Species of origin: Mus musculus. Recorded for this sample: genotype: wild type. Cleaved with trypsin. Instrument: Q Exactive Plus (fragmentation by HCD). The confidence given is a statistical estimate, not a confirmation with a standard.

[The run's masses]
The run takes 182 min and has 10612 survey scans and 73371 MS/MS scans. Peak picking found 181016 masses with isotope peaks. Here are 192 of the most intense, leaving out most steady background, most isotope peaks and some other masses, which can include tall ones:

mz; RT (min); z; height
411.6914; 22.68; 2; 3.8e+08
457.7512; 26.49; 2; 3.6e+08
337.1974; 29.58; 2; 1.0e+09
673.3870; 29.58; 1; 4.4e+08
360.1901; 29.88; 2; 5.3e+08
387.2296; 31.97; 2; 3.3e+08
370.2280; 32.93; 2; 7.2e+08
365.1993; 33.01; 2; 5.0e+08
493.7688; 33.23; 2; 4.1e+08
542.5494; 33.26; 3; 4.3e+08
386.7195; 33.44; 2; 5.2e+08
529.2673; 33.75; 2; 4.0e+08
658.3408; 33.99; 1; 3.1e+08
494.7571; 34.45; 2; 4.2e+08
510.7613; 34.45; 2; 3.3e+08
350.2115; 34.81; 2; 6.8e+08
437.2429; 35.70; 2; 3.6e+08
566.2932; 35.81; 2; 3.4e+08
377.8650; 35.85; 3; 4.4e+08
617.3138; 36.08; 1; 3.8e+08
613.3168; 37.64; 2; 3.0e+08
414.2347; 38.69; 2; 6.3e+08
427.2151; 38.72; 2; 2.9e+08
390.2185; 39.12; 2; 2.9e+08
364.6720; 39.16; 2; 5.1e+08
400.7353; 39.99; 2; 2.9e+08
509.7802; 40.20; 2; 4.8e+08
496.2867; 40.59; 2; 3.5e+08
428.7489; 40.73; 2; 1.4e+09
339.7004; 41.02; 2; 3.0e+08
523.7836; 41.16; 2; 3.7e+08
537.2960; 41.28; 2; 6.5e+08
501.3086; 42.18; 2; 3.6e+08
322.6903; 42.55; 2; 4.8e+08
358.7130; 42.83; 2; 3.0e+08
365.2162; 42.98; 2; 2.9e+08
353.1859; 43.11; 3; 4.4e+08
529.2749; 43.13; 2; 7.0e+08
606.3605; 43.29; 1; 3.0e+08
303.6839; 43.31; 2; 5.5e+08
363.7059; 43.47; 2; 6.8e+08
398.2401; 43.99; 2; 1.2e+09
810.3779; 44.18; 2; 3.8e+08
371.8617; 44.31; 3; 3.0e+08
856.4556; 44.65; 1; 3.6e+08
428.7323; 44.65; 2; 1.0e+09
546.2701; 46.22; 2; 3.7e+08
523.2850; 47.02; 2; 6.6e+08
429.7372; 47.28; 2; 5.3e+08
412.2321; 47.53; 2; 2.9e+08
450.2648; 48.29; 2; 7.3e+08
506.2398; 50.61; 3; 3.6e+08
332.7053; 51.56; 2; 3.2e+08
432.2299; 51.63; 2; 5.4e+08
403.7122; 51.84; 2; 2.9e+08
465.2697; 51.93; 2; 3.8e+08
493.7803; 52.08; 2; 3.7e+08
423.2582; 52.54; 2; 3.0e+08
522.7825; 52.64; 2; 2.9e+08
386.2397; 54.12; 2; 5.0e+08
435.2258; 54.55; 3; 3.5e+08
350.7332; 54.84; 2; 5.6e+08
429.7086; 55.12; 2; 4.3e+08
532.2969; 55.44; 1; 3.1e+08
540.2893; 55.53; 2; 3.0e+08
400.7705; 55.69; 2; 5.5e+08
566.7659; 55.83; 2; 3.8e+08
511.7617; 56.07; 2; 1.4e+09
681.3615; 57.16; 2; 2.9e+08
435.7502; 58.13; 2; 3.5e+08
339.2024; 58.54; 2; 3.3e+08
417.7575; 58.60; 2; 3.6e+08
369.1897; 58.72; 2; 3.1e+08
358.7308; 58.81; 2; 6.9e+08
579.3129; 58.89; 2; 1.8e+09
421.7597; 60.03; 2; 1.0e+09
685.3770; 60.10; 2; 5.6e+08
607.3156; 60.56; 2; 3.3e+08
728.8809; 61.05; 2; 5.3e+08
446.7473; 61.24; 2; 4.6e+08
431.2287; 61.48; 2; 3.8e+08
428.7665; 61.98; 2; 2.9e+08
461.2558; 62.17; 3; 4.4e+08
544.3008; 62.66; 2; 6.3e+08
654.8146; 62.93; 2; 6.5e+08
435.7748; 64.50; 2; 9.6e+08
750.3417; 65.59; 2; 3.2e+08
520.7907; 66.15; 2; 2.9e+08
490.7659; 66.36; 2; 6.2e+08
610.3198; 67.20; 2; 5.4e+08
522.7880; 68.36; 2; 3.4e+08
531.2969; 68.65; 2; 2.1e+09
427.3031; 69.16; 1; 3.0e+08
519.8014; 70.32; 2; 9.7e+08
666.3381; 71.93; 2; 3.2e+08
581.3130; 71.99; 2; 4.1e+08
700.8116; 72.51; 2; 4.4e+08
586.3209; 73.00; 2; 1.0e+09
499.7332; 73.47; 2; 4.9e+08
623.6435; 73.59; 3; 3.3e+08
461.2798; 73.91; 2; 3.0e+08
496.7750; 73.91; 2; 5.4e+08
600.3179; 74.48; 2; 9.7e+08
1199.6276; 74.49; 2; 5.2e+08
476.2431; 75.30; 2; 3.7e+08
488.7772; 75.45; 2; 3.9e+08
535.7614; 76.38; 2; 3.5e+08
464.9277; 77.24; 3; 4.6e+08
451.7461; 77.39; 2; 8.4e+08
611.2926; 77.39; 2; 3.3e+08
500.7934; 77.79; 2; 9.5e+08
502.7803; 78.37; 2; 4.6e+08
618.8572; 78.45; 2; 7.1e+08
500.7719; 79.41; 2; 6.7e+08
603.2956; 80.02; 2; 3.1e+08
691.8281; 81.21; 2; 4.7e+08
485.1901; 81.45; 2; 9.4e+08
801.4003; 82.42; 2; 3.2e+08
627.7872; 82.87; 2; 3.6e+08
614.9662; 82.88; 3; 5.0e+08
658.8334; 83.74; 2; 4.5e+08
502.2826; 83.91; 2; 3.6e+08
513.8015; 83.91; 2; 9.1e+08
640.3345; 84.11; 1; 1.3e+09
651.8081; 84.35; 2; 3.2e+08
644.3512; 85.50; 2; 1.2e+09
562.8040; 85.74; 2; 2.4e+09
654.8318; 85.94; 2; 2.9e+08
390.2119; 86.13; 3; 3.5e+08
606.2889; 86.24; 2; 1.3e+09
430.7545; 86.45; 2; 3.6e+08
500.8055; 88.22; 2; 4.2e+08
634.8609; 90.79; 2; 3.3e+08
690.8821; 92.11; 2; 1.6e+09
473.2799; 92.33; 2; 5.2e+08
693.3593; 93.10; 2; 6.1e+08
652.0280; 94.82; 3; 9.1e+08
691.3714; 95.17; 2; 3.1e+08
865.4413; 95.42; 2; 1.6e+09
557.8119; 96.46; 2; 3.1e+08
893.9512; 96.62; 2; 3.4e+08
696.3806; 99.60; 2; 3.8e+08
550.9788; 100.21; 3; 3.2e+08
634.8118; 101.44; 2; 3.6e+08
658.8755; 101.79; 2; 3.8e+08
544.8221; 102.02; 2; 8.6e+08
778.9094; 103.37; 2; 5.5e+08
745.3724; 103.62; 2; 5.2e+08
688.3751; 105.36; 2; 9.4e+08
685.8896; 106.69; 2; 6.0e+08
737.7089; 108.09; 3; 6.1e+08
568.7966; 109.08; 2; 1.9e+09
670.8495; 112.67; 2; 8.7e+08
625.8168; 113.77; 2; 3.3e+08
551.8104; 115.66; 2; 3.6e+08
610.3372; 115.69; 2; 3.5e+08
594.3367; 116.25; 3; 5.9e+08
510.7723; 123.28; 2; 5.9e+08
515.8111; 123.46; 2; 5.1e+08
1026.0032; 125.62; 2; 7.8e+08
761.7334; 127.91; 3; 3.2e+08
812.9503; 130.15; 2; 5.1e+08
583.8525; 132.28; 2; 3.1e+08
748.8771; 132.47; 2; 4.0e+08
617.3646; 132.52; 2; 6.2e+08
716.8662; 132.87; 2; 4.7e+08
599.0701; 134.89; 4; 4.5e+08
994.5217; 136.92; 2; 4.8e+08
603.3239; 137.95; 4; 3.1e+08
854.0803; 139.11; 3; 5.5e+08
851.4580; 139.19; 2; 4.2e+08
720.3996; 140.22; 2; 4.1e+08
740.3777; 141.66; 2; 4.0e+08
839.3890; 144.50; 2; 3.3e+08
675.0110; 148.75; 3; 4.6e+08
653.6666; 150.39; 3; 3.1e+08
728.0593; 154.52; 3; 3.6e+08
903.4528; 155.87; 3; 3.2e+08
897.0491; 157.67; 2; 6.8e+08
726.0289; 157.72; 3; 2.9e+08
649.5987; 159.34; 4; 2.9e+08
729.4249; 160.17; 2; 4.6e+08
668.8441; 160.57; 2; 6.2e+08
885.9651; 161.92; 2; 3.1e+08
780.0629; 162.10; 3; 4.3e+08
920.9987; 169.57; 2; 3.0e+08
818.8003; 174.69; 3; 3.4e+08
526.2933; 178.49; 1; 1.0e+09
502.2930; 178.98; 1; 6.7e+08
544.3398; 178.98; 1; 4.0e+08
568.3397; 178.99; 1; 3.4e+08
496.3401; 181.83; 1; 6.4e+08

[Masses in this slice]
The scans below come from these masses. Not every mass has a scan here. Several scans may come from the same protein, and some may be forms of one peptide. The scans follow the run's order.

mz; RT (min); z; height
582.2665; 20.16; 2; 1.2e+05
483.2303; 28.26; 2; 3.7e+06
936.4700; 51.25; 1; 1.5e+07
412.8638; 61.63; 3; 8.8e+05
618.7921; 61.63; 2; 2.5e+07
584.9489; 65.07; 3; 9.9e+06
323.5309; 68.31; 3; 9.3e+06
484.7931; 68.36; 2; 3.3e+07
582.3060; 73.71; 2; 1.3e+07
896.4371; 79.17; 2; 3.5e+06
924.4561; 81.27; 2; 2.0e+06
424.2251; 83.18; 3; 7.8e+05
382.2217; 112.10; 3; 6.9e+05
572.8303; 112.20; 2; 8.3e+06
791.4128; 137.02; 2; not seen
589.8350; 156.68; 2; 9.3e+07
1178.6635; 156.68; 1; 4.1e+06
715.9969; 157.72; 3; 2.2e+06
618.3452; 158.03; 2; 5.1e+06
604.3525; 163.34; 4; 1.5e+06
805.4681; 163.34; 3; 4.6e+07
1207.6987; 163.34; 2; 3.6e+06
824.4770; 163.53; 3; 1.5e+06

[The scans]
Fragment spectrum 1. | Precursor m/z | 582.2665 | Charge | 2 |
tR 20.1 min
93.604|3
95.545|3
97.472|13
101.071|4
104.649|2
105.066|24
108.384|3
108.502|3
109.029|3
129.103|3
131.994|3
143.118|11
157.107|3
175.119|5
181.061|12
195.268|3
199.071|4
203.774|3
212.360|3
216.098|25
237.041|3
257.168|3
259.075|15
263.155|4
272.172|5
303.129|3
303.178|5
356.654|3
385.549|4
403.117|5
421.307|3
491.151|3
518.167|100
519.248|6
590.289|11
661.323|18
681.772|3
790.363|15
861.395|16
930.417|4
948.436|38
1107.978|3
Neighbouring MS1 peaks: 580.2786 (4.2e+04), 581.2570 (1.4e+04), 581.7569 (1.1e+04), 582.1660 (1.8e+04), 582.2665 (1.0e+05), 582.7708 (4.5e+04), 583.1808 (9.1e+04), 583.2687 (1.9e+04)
Peak assignments: y1+ +R at 175.119, y2+ +Q at 303.178, y4+ +SE at 519.248, y5+ +A at 590.289, y6+ +A at 661.323, y7+ +E at 790.363, y8+ +A at 861.395, y9+ +S at 948.436, b2+ +SQ at 216.098, b3+ +S at 303.129, y1-H2O+ at 157.107, y9-H2O+ at 930.417, b2-NH3+ at 199.071, imm Q at 101.071
Best candidate: SQSAEAASEQR, probability 99%
Source protein: WASH complex subunit 2 (Washc2, Q6PGL7)

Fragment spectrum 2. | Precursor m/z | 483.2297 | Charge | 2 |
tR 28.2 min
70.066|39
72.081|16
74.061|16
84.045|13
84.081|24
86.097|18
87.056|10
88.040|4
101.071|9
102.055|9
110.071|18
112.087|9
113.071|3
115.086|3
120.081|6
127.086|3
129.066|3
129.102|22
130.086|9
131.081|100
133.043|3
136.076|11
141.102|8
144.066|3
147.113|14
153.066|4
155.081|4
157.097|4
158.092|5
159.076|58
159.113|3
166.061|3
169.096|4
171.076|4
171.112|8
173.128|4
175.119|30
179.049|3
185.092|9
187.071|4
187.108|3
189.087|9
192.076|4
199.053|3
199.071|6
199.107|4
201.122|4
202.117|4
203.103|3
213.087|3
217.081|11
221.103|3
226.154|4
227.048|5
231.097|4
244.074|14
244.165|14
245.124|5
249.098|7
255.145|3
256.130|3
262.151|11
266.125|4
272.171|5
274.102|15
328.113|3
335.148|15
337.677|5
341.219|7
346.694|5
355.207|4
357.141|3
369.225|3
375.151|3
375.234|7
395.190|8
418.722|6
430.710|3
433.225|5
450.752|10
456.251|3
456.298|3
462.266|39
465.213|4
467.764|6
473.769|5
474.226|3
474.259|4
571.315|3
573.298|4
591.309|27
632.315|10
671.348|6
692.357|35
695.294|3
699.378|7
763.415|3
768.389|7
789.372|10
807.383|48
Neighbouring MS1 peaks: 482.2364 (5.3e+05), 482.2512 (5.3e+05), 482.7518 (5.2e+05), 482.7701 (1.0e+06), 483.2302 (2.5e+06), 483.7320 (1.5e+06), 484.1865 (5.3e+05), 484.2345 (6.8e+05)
Peak assignments: y1+ +R at 175.119, y2+ +S at 262.151, y3+ +I at 375.234, y4+ +S at 462.266, y5+ +Q[Deamidated] at 591.309, y6+ +T at 692.357, y7+ +D at 807.383, b2+ +SA at 159.076, b3+ +D at 274.102, b4+ +T at 375.151, y1-NH3+ at 158.092, y2-NH3+ at 245.124, y5-H2O+ at 573.298, y6-H2O++ at 337.677, y7-H2O+ at 789.372, y7-H2O++ at 395.190, y8-H2O++ at 430.710, b4-H2O+ at 357.141, a2+ at 131.081, parent-H2O++ at 474.226, int SI-CO at 173.128, int AD at 187.071, int DT-CO at 189.087, int DT-H2O at 199.071, int SI at 201.122, int TQ[Deamidated]-CO at 203.103, int TQ[Deamidated]-H2O at 213.087, int DT at 217.081, int TQ[Deamidated] at 231.097, imm T at 74.061, imm L/I at 86.097, imm D at 88.040, imm R-NH3 at 112.087
Best candidate: SADTQ[Deamidated]SISR, probability 99%
Source protein: Glycerol-3-phosphate dehydrogenase, mitochondrial (Gpd2, Q64521)

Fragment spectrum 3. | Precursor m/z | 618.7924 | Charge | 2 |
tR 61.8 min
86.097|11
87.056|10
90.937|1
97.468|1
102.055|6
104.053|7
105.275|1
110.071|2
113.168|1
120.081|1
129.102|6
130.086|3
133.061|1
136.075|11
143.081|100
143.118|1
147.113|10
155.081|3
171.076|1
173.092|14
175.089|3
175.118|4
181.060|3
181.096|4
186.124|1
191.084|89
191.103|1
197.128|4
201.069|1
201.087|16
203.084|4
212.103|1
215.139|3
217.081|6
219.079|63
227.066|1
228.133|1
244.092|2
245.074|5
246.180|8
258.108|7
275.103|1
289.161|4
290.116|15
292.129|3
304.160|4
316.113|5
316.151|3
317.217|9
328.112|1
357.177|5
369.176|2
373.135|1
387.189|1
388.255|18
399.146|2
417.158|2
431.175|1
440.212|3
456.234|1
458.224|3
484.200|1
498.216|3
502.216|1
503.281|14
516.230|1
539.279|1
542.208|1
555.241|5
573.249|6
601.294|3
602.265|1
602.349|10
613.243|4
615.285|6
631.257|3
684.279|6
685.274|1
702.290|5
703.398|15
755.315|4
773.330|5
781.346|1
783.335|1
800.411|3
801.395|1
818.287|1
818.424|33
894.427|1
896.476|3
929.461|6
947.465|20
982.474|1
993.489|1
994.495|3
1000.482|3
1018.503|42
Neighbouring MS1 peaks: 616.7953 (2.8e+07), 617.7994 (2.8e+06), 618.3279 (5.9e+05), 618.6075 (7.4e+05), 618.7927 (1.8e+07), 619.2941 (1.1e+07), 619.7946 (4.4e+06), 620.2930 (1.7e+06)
Peak assignments: y1+ +K at 147.113, y2+ +V at 246.180, y3+ +A at 317.217, y4+ +A at 388.255, y5+ +D at 503.281, y6+ +V at 602.349, y7+ +T at 703.398, y8+ +D at 818.424, y9+ +E at 947.465, y10+ +A at 1018.503, b2+ +SM at 219.079, b3+ +A at 290.116, y1-H2O+ at 129.102, y1-NH3+ at 130.086, y8-H2O+ at 800.411, y8-NH3+ at 801.395, y9-H2O+ at 929.461, b2-H2O+ at 201.069, a2+ at 191.084, int AA at 143.081, int AE-CO at 173.092, int MA-CO at 175.089, int AE at 201.087, int MA at 203.084, int DT at 217.081, int ED-H2O at 227.066, int ED at 245.074, int DAA at 258.108, int AED at 316.113, int DTV at 316.151, int VDAA at 357.177, int TVDA at 387.189, int AEDT at 417.158, int DTVD at 431.175, imm E at 102.055, imm M at 104.053
Best candidate: SMAEDTVDAAVK, probability 99%
Source protein: Glycerol-3-phosphate dehydrogenase, mitochondrial (Gpd2, Q64521)

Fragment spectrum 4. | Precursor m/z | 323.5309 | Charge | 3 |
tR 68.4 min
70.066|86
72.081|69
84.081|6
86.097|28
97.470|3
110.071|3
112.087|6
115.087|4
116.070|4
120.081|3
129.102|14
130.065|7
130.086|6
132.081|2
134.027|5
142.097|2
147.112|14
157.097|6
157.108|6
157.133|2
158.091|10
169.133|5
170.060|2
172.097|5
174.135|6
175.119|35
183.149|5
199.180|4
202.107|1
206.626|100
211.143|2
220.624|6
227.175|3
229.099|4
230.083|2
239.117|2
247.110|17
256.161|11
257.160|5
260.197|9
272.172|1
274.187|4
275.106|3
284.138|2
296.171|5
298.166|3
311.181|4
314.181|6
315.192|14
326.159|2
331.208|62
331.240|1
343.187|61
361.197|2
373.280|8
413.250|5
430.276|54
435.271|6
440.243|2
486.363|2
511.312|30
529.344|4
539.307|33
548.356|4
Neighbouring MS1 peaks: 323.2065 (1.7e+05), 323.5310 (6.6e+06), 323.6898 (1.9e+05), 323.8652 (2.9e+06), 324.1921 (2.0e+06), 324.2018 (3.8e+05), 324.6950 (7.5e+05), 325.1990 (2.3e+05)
Peak assignments: y1+ +R at 175.119, y2+ +V at 274.187, y3+ +G at 331.208, y4+ +V at 430.276, y5+ +V at 529.344, b2+ +RW at 343.187, b2++ at 172.097, b3+ +P at 440.243, b3++ at 220.624, b4+ +V at 539.307, y1-H2O+ at 157.108, y1-NH3+ at 158.091, y2-NH3+ at 257.160, y3-NH3+ at 314.181, y4-NH3+ at 413.250, b2-NH3+ at 326.159, b5-NH3++ at 311.181, a2+ at 315.192, a4+ at 511.312, int VG-CO at 129.102, int VG at 157.097, int WP at 284.138, imm P at 70.066, imm V at 72.081, imm R-NH3 at 112.087
Best candidate: RWPVVGVR, probability 99%
Source protein: Glycerol-3-phosphate dehydrogenase, mitochondrial (Gpd2, Q64521)

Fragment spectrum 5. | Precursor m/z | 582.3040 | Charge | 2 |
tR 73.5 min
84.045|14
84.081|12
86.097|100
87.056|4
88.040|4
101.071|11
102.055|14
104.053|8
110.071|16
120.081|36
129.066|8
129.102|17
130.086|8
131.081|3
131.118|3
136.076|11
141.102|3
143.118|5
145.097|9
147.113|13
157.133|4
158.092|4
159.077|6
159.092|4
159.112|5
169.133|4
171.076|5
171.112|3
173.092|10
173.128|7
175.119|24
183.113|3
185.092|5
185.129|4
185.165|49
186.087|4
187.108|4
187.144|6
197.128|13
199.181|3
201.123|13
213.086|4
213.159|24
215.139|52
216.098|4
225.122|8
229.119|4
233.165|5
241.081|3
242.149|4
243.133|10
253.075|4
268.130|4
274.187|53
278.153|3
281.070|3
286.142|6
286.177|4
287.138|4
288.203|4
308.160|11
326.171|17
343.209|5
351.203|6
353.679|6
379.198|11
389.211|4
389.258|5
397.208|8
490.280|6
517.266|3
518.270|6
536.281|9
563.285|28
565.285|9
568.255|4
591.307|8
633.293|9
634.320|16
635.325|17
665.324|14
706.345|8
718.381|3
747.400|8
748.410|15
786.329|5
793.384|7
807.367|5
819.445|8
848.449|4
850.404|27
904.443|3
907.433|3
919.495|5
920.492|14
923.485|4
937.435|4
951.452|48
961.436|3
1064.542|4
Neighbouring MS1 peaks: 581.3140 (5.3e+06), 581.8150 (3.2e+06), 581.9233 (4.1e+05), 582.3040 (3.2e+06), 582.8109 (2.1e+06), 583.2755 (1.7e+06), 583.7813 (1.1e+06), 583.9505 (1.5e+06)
Peak assignments: y1+ +R at 175.119, y2+ +V at 274.187, y3+ +D at 389.211, y4+ +F at 536.281, y5+ +E at 665.324, y6+ +Q at 793.384, y7+ +G at 850.404, y8+ +T at 951.452, y9+ +L at 1064.542, b2+ +VL at 213.159, y1-NH3+ at 158.092, y4-H2O+ at 518.270, a2+ at 185.165, imm E-H2O at 84.045, imm L/I at 86.097, imm D at 88.040, imm Q at 101.071, imm E at 102.055, imm F at 120.081
Best candidate: VLTGQEFDVR, probability 99%
Source protein: Glycerol-3-phosphate dehydrogenase, mitochondrial (Gpd2, Q64521)

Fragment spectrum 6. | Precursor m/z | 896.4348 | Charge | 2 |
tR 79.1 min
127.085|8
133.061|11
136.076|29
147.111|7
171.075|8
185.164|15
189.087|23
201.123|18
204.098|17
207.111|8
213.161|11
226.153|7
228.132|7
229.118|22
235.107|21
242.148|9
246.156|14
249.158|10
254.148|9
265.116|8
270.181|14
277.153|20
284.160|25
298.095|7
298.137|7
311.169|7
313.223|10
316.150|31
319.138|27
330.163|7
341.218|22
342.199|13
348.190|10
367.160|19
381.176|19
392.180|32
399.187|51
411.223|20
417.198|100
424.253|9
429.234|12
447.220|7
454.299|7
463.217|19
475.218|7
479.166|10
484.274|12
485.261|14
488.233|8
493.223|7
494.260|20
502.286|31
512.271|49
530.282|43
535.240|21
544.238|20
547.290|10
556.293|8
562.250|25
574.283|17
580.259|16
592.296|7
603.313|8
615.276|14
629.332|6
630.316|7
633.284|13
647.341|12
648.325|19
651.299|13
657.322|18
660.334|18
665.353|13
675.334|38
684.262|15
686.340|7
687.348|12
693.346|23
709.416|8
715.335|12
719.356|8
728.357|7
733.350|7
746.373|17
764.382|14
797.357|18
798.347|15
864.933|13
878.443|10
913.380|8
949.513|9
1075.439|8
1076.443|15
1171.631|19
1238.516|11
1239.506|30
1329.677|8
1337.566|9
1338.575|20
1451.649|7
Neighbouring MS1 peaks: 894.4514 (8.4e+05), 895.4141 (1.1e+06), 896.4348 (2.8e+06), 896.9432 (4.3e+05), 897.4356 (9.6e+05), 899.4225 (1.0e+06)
Peak assignments: y2+ +AR at 246.156, y4+ +ND at 475.218, y7+ +GQ[Deamidated]H at 798.347, y8+ +D at 913.380, y9+ +Y at 1076.443, y10+ +Y at 1239.506, y11+ +V at 1338.575, y12+ +I at 1451.649, b2+ +LV at 213.161, b3+ +G at 270.181, b4+ +A at 341.218, b5+ +I at 454.299, a2+ at 185.164, a4+ at 313.223, imm Y at 136.076
Best candidate: LVGAIVYYDGQ[Deamidated]HNDAR, probability 70%; alternatively LVGAIVYYDGQHN[Deamidated]DAR, probability 15%; alternatively other, probability 15%
Source protein: Glycerol-3-phosphate dehydrogenase, mitochondrial (Gpd2, Q64521)

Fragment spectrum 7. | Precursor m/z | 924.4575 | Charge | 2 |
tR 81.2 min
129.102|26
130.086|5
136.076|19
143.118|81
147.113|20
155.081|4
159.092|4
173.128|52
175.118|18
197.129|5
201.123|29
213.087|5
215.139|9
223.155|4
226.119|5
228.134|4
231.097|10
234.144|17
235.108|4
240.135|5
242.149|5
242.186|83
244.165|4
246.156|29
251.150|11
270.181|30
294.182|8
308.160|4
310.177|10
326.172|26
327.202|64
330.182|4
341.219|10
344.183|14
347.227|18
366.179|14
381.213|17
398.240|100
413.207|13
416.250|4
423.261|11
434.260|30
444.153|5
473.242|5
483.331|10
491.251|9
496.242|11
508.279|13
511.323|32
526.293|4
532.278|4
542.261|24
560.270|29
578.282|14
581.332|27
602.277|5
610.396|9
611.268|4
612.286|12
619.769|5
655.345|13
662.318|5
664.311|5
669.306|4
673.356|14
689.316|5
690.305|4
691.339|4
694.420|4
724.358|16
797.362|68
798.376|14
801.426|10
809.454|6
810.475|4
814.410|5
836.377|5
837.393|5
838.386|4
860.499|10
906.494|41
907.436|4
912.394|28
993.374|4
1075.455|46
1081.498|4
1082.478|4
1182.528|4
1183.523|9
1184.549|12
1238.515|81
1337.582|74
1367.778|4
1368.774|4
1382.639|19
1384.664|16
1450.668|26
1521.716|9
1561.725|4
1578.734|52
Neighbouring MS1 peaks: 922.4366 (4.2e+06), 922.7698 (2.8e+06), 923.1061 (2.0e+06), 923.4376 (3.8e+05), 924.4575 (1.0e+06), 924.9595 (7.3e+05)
Peak assignments: y1+ +R at 175.118, y2+ +A at 246.156, y5+ +HND at 612.286, y7+ +GQ at 797.362, y8+ +D at 912.394, y9+ +Y at 1075.455, y10+ +Y at 1238.515, y10++ at 619.769, y11+ +V at 1337.582, y11++ at 669.306, y12+ +I at 1450.668, y13+ +A at 1521.716, y14+ +G at 1578.734, b2+ +[Carbamidomethyl]-LV at 270.181, b3+ +G at 327.202, b4+ +A at 398.240, b5+ +I at 511.323, b6+ +V at 610.396, b15++ at 837.393, a1+ at 143.118, a2+ at 242.186, a5+ at 483.331, int VGA at 228.134, int GAI at 242.149, int VGAI at 341.219, imm Y at 136.076
Best candidate: [Carbamidomethyl]-LVGAIVYYDGQHNDAR, probability 65%; alternatively other, probability 35%
Source protein: Glycerol-3-phosphate dehydrogenase, mitochondrial (Gpd2, Q64521), if the peptide is right

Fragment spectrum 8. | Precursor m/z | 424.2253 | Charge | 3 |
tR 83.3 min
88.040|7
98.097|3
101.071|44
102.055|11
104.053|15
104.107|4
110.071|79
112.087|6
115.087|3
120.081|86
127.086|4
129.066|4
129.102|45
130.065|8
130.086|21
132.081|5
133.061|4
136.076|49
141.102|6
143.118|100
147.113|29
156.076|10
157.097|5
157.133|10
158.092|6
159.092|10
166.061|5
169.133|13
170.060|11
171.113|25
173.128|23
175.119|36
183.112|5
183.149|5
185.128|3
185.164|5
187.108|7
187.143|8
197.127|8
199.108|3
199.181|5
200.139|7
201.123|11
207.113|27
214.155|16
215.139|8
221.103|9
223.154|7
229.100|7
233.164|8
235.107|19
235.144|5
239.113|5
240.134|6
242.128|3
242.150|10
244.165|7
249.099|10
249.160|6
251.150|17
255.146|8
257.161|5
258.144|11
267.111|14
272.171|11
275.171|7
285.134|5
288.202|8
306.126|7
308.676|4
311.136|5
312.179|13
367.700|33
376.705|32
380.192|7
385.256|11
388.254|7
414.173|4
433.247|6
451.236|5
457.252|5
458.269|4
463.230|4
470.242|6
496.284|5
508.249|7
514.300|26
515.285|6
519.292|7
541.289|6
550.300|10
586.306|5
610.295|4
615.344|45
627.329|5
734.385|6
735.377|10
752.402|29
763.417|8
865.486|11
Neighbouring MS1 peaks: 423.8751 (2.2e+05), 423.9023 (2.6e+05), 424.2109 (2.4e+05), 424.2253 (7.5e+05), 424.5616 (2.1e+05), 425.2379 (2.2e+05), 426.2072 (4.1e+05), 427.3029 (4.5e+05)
Peak assignments: y1+ +K at 147.113, y2+ +Q at 275.171, y3+ +L at 388.254, y4+ +M at 519.292, y5++ +P at 308.676, y6+ +F at 763.417, b1+ +[Carbamidomethyl]-A at 129.066, b2+ +L at 242.150, b4+ +EH at 508.249, y1-H2O+ at 129.102, y1-NH3+ at 130.086, y2-H2O+ at 257.161, y2-NH3+ at 258.144, a1+ at 101.071, a2+ at 214.155, int LEH at 380.192, int PMLQ at 470.242, imm E at 102.055, imm M at 104.053, imm H at 110.071, imm F at 120.081
Best candidate: [Carbamidomethyl]-ALEHFPMLQK, probability 45%; alternatively ALEH[Carbamidomethyl]FPMLQK, probability 20%; alternatively other, probability 35%
Source protein: Glycerol-3-phosphate dehydrogenase, mitochondrial (Gpd2, Q64521), if the peptide is right

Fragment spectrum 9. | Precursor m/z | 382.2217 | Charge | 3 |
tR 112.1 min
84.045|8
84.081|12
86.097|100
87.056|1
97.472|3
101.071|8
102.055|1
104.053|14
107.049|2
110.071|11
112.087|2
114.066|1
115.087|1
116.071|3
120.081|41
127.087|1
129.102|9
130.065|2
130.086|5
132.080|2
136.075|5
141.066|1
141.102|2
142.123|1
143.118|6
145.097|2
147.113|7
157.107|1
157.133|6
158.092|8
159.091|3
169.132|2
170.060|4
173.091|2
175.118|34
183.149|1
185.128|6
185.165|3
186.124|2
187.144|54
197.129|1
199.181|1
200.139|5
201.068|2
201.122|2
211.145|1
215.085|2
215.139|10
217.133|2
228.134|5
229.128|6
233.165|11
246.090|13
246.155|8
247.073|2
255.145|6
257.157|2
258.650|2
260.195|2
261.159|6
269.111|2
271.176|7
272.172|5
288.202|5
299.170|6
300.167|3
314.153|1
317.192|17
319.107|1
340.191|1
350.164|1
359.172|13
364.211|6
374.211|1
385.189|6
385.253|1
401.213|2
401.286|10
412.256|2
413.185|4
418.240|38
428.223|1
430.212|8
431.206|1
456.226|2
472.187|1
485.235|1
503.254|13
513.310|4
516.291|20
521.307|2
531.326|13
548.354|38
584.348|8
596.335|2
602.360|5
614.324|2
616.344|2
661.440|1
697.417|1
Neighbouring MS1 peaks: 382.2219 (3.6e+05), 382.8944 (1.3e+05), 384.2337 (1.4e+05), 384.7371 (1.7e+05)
Peak assignments: y1+ +R at 175.118, y2+ +A at 246.155, y3+ +A at 317.192, y4+ +T at 418.240, y5+ +L at 531.326, y6+ +A at 602.360, b2+ +MN at 246.090, b3+ +L at 359.172, b4+ +A at 430.212, y1-H2O+ at 157.107, y1-NH3+ at 158.092, y2-NH3+ at 229.128, y3-NH3+ at 300.167, y4-NH3+ at 401.213, y5-H2O+ at 513.310, y5-H2O++ at 257.157, y6-H2O+ at 584.348, b4-NH3+ at 413.185, int TA-CO at 145.097, int LA-CO at 157.133, int TA at 173.091, int LA at 185.128, int LT-CO at 187.144, int LT-H2O at 197.129, int NL-CO at 200.139, int LT at 215.139, int NL at 228.134, int NLA at 299.170, int NLAI at 412.256, imm L/I at 86.097, imm N at 87.056, imm M at 104.053, imm R-NH3 at 112.087
Best candidate: MNLAIALTAAR, probability 99%
Source protein: Glycerol-3-phosphate dehydrogenase, mitochondrial (Gpd2, Q64521)

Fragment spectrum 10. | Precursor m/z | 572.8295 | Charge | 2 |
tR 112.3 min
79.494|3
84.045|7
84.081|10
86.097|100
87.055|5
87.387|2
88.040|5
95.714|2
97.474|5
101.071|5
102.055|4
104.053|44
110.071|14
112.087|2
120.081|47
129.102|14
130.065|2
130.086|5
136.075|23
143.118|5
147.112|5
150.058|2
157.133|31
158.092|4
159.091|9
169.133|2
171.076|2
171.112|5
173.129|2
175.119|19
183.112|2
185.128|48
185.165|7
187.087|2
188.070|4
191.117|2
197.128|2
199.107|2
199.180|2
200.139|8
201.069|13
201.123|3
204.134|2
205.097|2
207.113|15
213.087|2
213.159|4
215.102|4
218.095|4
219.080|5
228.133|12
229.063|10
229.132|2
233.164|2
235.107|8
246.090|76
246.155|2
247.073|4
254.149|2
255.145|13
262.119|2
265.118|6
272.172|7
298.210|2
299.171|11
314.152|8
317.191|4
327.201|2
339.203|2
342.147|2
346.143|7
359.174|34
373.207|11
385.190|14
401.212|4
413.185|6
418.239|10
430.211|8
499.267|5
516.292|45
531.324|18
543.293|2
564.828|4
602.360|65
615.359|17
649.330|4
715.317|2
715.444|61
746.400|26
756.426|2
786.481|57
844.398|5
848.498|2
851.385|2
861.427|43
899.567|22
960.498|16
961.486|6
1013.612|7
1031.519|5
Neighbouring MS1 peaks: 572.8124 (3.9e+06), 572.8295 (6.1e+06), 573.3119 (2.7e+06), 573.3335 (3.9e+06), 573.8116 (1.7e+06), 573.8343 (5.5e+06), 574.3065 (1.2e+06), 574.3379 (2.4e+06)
Same neutral mass as scan 9, at another charge and at about the same time. The peaks in common include scan 9's b3+, b4+, y1+, y2+, y3+, y4+, y5+ and y6+.
Peak assignments: y1+ +R at 175.119, y2+ +A at 246.155, y3+ +A at 317.191, y4+ +T at 418.239, y5+ +L at 531.324, y6+ +A at 602.360, y7+ +I at 715.444, y8+ +A at 786.481, y9+ +L at 899.567, y10+ +N at 1013.612, b2+ +MN at 246.090, b3+ +L at 359.174, b4+ +A at 430.211, b5+ +I at 543.293, y1-NH3+ at 158.092, y2-NH3+ at 229.132, y4-NH3+ at 401.212, b2-NH3+ at 229.063, b3-NH3+ at 342.147, b4-NH3+ at 413.185, a2+ at 218.095, int LA-CO at 157.133, int LA at 185.128, int NL-CO at 200.139, int NL at 228.133, int LAI at 298.210, int NLA at 299.171, imm L/I at 86.097, imm N at 87.055, imm M at 104.053, imm R-NH3 at 112.087
Best candidate: MNLAIALTAAR, probability 99%
Source protein: Glycerol-3-phosphate dehydrogenase, mitochondrial (Gpd2, Q64521)

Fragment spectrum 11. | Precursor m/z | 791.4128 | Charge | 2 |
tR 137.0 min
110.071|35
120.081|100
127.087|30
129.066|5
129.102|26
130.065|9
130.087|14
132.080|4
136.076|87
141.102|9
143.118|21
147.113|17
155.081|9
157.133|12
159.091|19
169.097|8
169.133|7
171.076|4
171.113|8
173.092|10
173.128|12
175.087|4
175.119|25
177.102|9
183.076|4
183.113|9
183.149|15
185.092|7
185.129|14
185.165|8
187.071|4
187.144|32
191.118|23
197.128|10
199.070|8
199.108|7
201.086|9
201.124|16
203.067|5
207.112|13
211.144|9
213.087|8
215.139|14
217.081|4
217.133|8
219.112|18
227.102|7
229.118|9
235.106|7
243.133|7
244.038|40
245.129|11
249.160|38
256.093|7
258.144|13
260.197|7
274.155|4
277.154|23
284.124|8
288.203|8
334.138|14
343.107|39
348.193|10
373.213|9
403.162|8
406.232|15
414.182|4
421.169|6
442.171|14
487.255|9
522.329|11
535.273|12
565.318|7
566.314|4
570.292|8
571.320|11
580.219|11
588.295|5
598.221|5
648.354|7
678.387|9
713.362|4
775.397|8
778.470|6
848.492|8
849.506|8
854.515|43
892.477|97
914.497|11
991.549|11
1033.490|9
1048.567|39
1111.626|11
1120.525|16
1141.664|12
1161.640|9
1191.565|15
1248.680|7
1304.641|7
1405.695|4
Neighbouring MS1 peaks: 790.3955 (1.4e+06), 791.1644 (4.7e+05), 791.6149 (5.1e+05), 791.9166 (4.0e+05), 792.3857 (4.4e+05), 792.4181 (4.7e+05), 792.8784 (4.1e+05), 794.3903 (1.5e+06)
Peak assignments: y1+ +K at 147.113, y4+ +TSA at 406.232, y5+ +E at 535.273, y6+ +L at 648.354, y8+ +PF at 892.477, y9+ +V at 991.549, y10+ +G at 1048.567, y11+ +L at 1161.640, y12+ +S at 1248.680, b2+ +FA at 219.112, b3+ +D at 334.138, b4+ +S at 421.169, y1-H2O+ at 129.102, y1-NH3+ at 130.087, y2-NH3+ at 201.124, b4-H2O+ at 403.162, a2+ at 191.118, int SLG at 258.144, int PFLE at 487.255, imm F at 120.081
Best candidate: FADSLGVPFLETSAK, probability 99%
Source protein: Ras-related protein Rab-1B (Rab1b, Q9D1G1)

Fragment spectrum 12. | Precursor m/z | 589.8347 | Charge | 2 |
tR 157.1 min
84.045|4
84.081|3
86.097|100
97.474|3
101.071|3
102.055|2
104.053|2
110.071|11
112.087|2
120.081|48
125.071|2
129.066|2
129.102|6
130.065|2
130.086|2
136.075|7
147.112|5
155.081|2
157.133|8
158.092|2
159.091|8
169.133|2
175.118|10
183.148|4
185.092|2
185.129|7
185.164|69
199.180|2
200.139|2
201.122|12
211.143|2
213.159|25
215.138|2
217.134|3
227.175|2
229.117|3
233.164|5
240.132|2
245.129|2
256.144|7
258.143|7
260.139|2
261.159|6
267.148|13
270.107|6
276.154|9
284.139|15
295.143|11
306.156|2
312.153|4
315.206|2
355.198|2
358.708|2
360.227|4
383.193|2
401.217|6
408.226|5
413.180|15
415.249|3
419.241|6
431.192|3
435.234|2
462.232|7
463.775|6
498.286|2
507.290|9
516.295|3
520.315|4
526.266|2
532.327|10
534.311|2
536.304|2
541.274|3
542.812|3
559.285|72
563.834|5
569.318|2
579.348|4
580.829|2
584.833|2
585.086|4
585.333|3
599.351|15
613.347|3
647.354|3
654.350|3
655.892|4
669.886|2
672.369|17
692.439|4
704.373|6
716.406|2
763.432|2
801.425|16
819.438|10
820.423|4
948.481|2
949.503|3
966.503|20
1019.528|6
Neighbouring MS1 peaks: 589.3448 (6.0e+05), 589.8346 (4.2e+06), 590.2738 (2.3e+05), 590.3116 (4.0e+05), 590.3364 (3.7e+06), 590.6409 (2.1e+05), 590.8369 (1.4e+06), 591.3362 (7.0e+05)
Peak assignments: y1+ +K at 147.112, y2+ +E at 276.154, y3+ +W at 462.232, y4+ +P at 559.285, y5+ +L at 672.369, y6+ +F at 819.438, y7+ +F at 966.503, b2+ +VI at 213.159, b3+ +F at 360.227, b4+ +F at 507.290, y1-H2O+ at 129.102, y1-NH3+ at 130.086, y2-H2O+ at 258.143, y4-H2O+ at 541.274, y6-H2O+ at 801.425, y6-H2O++ at 401.217, a2+ at 185.164, parent-H2O++ at 580.829, int LP-CO at 183.148, int LP at 211.143, int IF-CO at 233.164, int PW-CO at 256.144, int IF at 261.159, int FF-CO at 267.148, int PW at 284.139, int FF at 295.143, int IFF at 408.226, int PWE at 413.180, int LPWE at 526.266, imm E-H2O at 84.045, imm K-NH3 at 84.081, imm L/I at 86.097, imm E at 102.055, imm F at 120.081, imm W at 159.091
Best candidate: VIFFLPWEK, probability 99%
Source protein: Glycerol-3-phosphate dehydrogenase, mitochondrial (Gpd2, Q64521)

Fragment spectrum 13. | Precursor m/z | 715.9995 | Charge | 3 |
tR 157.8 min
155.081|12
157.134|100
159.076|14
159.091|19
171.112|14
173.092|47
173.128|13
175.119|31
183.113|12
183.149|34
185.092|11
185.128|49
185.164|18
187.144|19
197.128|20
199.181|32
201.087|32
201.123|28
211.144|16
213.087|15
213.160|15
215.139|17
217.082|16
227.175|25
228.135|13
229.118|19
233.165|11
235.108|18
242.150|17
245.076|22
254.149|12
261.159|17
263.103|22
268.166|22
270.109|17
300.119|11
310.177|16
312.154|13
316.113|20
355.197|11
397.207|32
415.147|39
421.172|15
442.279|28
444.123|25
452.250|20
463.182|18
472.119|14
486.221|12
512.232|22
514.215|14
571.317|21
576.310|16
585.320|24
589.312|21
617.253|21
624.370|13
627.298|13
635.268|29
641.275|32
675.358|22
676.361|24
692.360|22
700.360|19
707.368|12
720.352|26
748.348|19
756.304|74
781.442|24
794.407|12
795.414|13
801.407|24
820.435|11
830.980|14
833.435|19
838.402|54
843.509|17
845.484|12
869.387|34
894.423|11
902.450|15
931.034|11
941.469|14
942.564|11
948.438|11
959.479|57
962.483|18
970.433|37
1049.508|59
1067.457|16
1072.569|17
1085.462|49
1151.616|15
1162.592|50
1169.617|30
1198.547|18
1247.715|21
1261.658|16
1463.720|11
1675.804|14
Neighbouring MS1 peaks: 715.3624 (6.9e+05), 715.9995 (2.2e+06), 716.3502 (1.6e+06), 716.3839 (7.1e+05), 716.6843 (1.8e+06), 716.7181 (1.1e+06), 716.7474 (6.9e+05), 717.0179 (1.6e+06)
Peak assignments: y2+ +YK at 310.177, y3+ +S at 397.207, y4+ +D at 512.232, y5+ +E at 641.275, y6+ +N[Deamidated] at 756.304, y7+ +L at 869.387, y8+ +T at 970.433, y9+ +D at 1085.462, y10+ +L at 1198.547, b2+ +TA at 173.092, b6+ at 635.268, b7+ +I at 748.348, b9+ +AE at 948.438, y9-H2O+ at 1067.457, b2-H2O+ at 155.081, b6-H2O+ at 617.253, a7+ at 720.352, int DEA at 316.113, int AFDE at 463.182
Best candidate: TAFDEAIAELDTLN[Deamidated]EDSYK, probability 99%
Source protein: 14-3-3 protein theta (Ywhaq, P68254)

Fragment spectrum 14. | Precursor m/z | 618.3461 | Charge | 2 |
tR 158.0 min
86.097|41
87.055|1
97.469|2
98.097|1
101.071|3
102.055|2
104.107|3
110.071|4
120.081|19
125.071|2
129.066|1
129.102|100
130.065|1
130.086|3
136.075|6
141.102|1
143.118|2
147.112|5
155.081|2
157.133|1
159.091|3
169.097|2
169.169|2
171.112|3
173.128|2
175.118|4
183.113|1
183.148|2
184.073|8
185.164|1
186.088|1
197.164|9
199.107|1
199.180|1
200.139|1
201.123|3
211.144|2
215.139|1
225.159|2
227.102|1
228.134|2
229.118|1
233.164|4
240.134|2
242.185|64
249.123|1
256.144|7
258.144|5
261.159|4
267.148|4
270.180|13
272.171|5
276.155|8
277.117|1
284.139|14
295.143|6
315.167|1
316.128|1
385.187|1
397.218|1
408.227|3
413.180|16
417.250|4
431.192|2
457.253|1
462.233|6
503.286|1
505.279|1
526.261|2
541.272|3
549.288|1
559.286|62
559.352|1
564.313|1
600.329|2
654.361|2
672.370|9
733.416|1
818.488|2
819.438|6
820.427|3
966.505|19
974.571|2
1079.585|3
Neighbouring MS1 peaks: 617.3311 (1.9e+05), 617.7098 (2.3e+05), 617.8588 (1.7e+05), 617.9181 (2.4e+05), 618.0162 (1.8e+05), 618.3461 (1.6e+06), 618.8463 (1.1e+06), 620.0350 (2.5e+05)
Compared with scan 12, this peptide measures about 57.02 Da heavier. Recurring here: that scan's y1+, y2+, y3+, y4+, y5+, y6+ and y7+. Shifted by that mass: scan 12's b2+ to 270.180, b3+ to 417.250, b4+ to 564.313.
Peak assignments: y1+ +K at 147.112, y2+ +E at 276.155, y3+ +W at 462.233, y4+ +P at 559.286, y5+ +L at 672.370, y6+ +F at 819.438, y7+ +F at 966.505, y8+ +I at 1079.585, b2+ +[Carbamidomethyl]-VI at 270.180, b3+ +F at 417.250, b4+ +F at 564.313, y1-NH3+ at 130.086, y2-H2O+ at 258.144, y4-H2O+ at 541.272, y5-H2O+ at 654.361, a1+ at 129.102, a2+ at 242.185, int LP-CO at 183.148, int LP at 211.144, int IF-CO at 233.164, int PW-CO at 256.144, int IF at 261.159, int FF-CO at 267.148, int PW at 284.139, int FF at 295.143, int WE at 316.128, int IFF at 408.227, int PWE at 413.180, int FFLP at 505.279, int LPWE at 526.261, imm L/I at 86.097, imm E at 102.055, imm F at 120.081, imm W at 159.091
Best candidate: [Carbamidomethyl]-VIFFLPWEK, probability 90%
Source protein: Glycerol-3-phosphate dehydrogenase, mitochondrial (Gpd2, Q64521)

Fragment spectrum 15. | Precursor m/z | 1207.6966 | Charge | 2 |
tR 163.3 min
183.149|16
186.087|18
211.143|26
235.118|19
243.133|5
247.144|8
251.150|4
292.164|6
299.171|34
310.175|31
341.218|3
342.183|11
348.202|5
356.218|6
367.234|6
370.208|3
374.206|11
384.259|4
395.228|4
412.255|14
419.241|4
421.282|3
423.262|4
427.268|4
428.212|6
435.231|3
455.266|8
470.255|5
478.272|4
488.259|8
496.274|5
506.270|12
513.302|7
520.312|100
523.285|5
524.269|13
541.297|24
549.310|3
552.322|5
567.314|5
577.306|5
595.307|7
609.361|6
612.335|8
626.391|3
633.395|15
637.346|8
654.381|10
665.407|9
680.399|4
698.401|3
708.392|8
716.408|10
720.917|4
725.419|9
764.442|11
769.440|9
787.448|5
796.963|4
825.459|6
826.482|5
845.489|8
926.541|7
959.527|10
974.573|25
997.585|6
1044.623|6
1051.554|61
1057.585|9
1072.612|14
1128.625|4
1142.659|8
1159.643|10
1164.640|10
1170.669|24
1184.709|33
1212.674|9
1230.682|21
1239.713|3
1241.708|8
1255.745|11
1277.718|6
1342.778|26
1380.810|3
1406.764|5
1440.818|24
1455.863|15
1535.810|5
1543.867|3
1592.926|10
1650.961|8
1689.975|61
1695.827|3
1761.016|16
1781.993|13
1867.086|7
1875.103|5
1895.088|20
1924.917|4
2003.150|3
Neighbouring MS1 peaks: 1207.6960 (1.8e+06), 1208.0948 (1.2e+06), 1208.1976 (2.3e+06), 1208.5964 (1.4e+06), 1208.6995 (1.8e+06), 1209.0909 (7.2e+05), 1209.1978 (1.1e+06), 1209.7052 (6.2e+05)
Peak assignments: y2+ +YK at 310.175, y3+ +L at 423.262, y4+ +P at 520.312, y5+ +L at 633.395, y6+ +M at 764.442, y8+ +PI at 974.573, y10+ +PL at 1184.709, y11+ +A at 1255.745, y12+ +S at 1342.778, y13+ +L at 1455.863, y14+ +H at 1592.926, y14++ at 796.963, y15+ +P at 1689.975, y15++ at 845.489, y16+ +A at 1761.016, y18+ +EI at 2003.150, b2+ +AN at 186.087, b3+ +L at 299.171, b4+ +L at 412.255, b5+ +E at 541.297, b6+ +I at 654.381, b7+ +A at 725.419, b9+ +PH at 959.527, b10+ +L at 1072.612, b11+ +S at 1159.643, b12+ +A at 1230.682, b14+ +PL at 1440.818, b14++ at 720.917, b15++ +P at 769.440, b16+ +I at 1650.961, b17+ +M at 1781.993, b18+ +L at 1895.088, y2-H2O+ at 292.164, b4-NH3+ at 395.228, b5-H2O+ at 523.285, b5-NH3+ at 524.269, b7-NH3+ at 708.392, b12-H2O+ at 1212.674, a4+ at 384.259, a5+ at 513.302, a10+ at 1044.623, a18+ at 1867.086, int PL-CO at 183.149, int PL at 211.143, int PH at 235.118, int LE at 243.133, int HL at 251.150, int NLL at 341.218, int PIM at 342.183, int PHL at 348.202, int LLE at 356.218, int PLY at 374.206, int IAPH at 419.241, int PLPI at 421.282, int PHLS at 435.231, int LPIM at 455.266, int PHLSA at 506.270, int PLPIM at 552.322, int PLPIML at 665.407
Best candidate: ANLLEIAPHLSAPLPIMLPLYK, probability 99%
Source protein: Glycerol-3-phosphate dehydrogenase, mitochondrial (Gpd2, Q64521)

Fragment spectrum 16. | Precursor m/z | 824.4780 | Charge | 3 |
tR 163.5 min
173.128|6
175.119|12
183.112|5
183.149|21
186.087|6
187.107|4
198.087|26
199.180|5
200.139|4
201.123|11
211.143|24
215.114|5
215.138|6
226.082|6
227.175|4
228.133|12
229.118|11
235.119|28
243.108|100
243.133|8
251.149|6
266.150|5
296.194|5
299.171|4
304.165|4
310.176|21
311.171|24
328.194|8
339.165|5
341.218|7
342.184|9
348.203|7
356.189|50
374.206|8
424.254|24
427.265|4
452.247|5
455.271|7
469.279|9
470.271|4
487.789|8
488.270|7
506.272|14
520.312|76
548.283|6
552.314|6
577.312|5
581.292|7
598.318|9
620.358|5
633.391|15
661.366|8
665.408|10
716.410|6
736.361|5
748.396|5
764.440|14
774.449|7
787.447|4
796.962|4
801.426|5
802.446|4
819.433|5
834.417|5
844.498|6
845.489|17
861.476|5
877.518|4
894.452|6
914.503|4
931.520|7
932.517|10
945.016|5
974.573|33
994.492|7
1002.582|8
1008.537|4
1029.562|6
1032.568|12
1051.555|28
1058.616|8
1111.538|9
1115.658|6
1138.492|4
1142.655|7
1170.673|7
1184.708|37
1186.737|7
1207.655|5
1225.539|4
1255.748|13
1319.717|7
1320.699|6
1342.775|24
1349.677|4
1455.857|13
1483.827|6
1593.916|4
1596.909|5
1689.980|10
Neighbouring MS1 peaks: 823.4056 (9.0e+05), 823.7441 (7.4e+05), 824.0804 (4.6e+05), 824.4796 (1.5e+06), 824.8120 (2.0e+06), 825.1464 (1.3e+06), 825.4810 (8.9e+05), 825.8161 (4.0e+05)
Compared with scan 15, the neutral mass is about 57.03 Da heavier. Recurring here: that scan's y8+, y10+, y11+, y12+, y13+, y14++, y15+ and y15++. Moved by the same mass: scan 15's b4+ to 469.279, b5+ to 598.318.
Peak assignments: y2+ +YK at 310.176, y4+ +PL at 520.312, y5+ +L at 633.391, y6+ +M at 764.440, y7+ +I at 877.518, y8+ +P at 974.573, y8++ at 487.789, y10+ +PL at 1184.708, y11+ +A at 1255.748, y12+ +S at 1342.775, y13+ +L at 1455.857, y14++ +H at 796.962, y15+ +P at 1689.980, y15++ at 845.489, y19++ at 1058.616, b2+ +[Carbamidomethyl]-AN at 243.108, b3+ +L at 356.189, b4+ +L at 469.279, b5+ +E at 598.318, y6-NH3++ at 374.206, b2-NH3+ at 226.082, b3-NH3+ at 339.165, b4-NH3+ at 452.247, b5-NH3+ at 581.292, b8-H2O+ at 861.476, a2+ at 215.114, a3+ at 328.194, int LS-CO at 173.128, int LS-H2O at 183.112, int PL-CO at 183.149, int LL-CO at 199.180, int NL-CO at 200.139, int LS at 201.123, int PL at 211.143, int LE-CO at 215.138, int LL at 227.175, int NL at 228.133, int PH at 235.119, int LE at 243.133, int HL at 251.149, int NLL at 341.218, int PIM at 342.184, int PHL at 348.203, int PHLSA at 506.272, int PLPIML at 665.408
Best candidate: [Carbamidomethyl]-ANLLEIAPHLSAPLPIMLPLYK, probability 70%; alternatively other, probability 30%
Source protein: Glycerol-3-phosphate dehydrogenase, mitochondrial (Gpd2, Q64521), if the peptide is right

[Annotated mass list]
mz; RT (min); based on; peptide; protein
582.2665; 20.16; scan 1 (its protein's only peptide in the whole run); SQSAEAASEQR; Washc2 (rests on one peptide)
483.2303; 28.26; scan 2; SADTQ[Deamidated]SISR; Gpd2
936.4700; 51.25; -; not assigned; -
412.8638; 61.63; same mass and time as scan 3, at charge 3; SMAEDTVDAAVK; Gpd2
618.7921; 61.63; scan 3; SMAEDTVDAAVK; Gpd2
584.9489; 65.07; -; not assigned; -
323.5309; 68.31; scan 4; RWPVVGVR; Gpd2
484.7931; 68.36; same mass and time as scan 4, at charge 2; RWPVVGVR; Gpd2
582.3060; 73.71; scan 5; VLTGQEFDVR; Gpd2
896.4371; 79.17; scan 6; LVGAIVYYDGQ[Deamidated]HNDAR (site uncertain); Gpd2
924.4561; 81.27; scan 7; [Carbamidomethyl]-LVGAIVYYDGQHNDAR (uncertain); Gpd2, if the peptide is right
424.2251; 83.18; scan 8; [Carbamidomethyl]-ALEHFPMLQK (only a guess); Gpd2, if the peptide is right
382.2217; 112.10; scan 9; MNLAIALTAAR; Gpd2
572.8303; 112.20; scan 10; MNLAIALTAAR; Gpd2
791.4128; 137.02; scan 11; FADSLGVPFLETSAK; Rab1b
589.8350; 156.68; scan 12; VIFFLPWEK; Gpd2
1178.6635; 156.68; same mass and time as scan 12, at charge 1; VIFFLPWEK; Gpd2
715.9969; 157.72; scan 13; TAFDEAIAELDTLN[Deamidated]EDSYK; Ywhaq
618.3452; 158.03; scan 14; [Carbamidomethyl]-VIFFLPWEK; Gpd2
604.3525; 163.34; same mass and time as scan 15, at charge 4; ANLLEIAPHLSAPLPIMLPLYK; Gpd2
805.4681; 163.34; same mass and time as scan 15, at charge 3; ANLLEIAPHLSAPLPIMLPLYK; Gpd2
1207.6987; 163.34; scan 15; ANLLEIAPHLSAPLPIMLPLYK; Gpd2
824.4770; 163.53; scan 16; [Carbamidomethyl]-ANLLEIAPHLSAPLPIMLPLYK (uncertain); Gpd2, if the peptide is right

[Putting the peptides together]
- Scans 2, 3, 4, 5, 6, 9, 10, 12, 14 and 15: 8 peptides of Glycerol-3-phosphate dehydrogenase, mitochondrial (Gpd2, Q64521). These scans cover residues 145-166, 212-238, 273-282, 340-348, 410-418, 442-453 and 518-525 of its 727 residues. Scans 7, 8 and 16 may belong here too.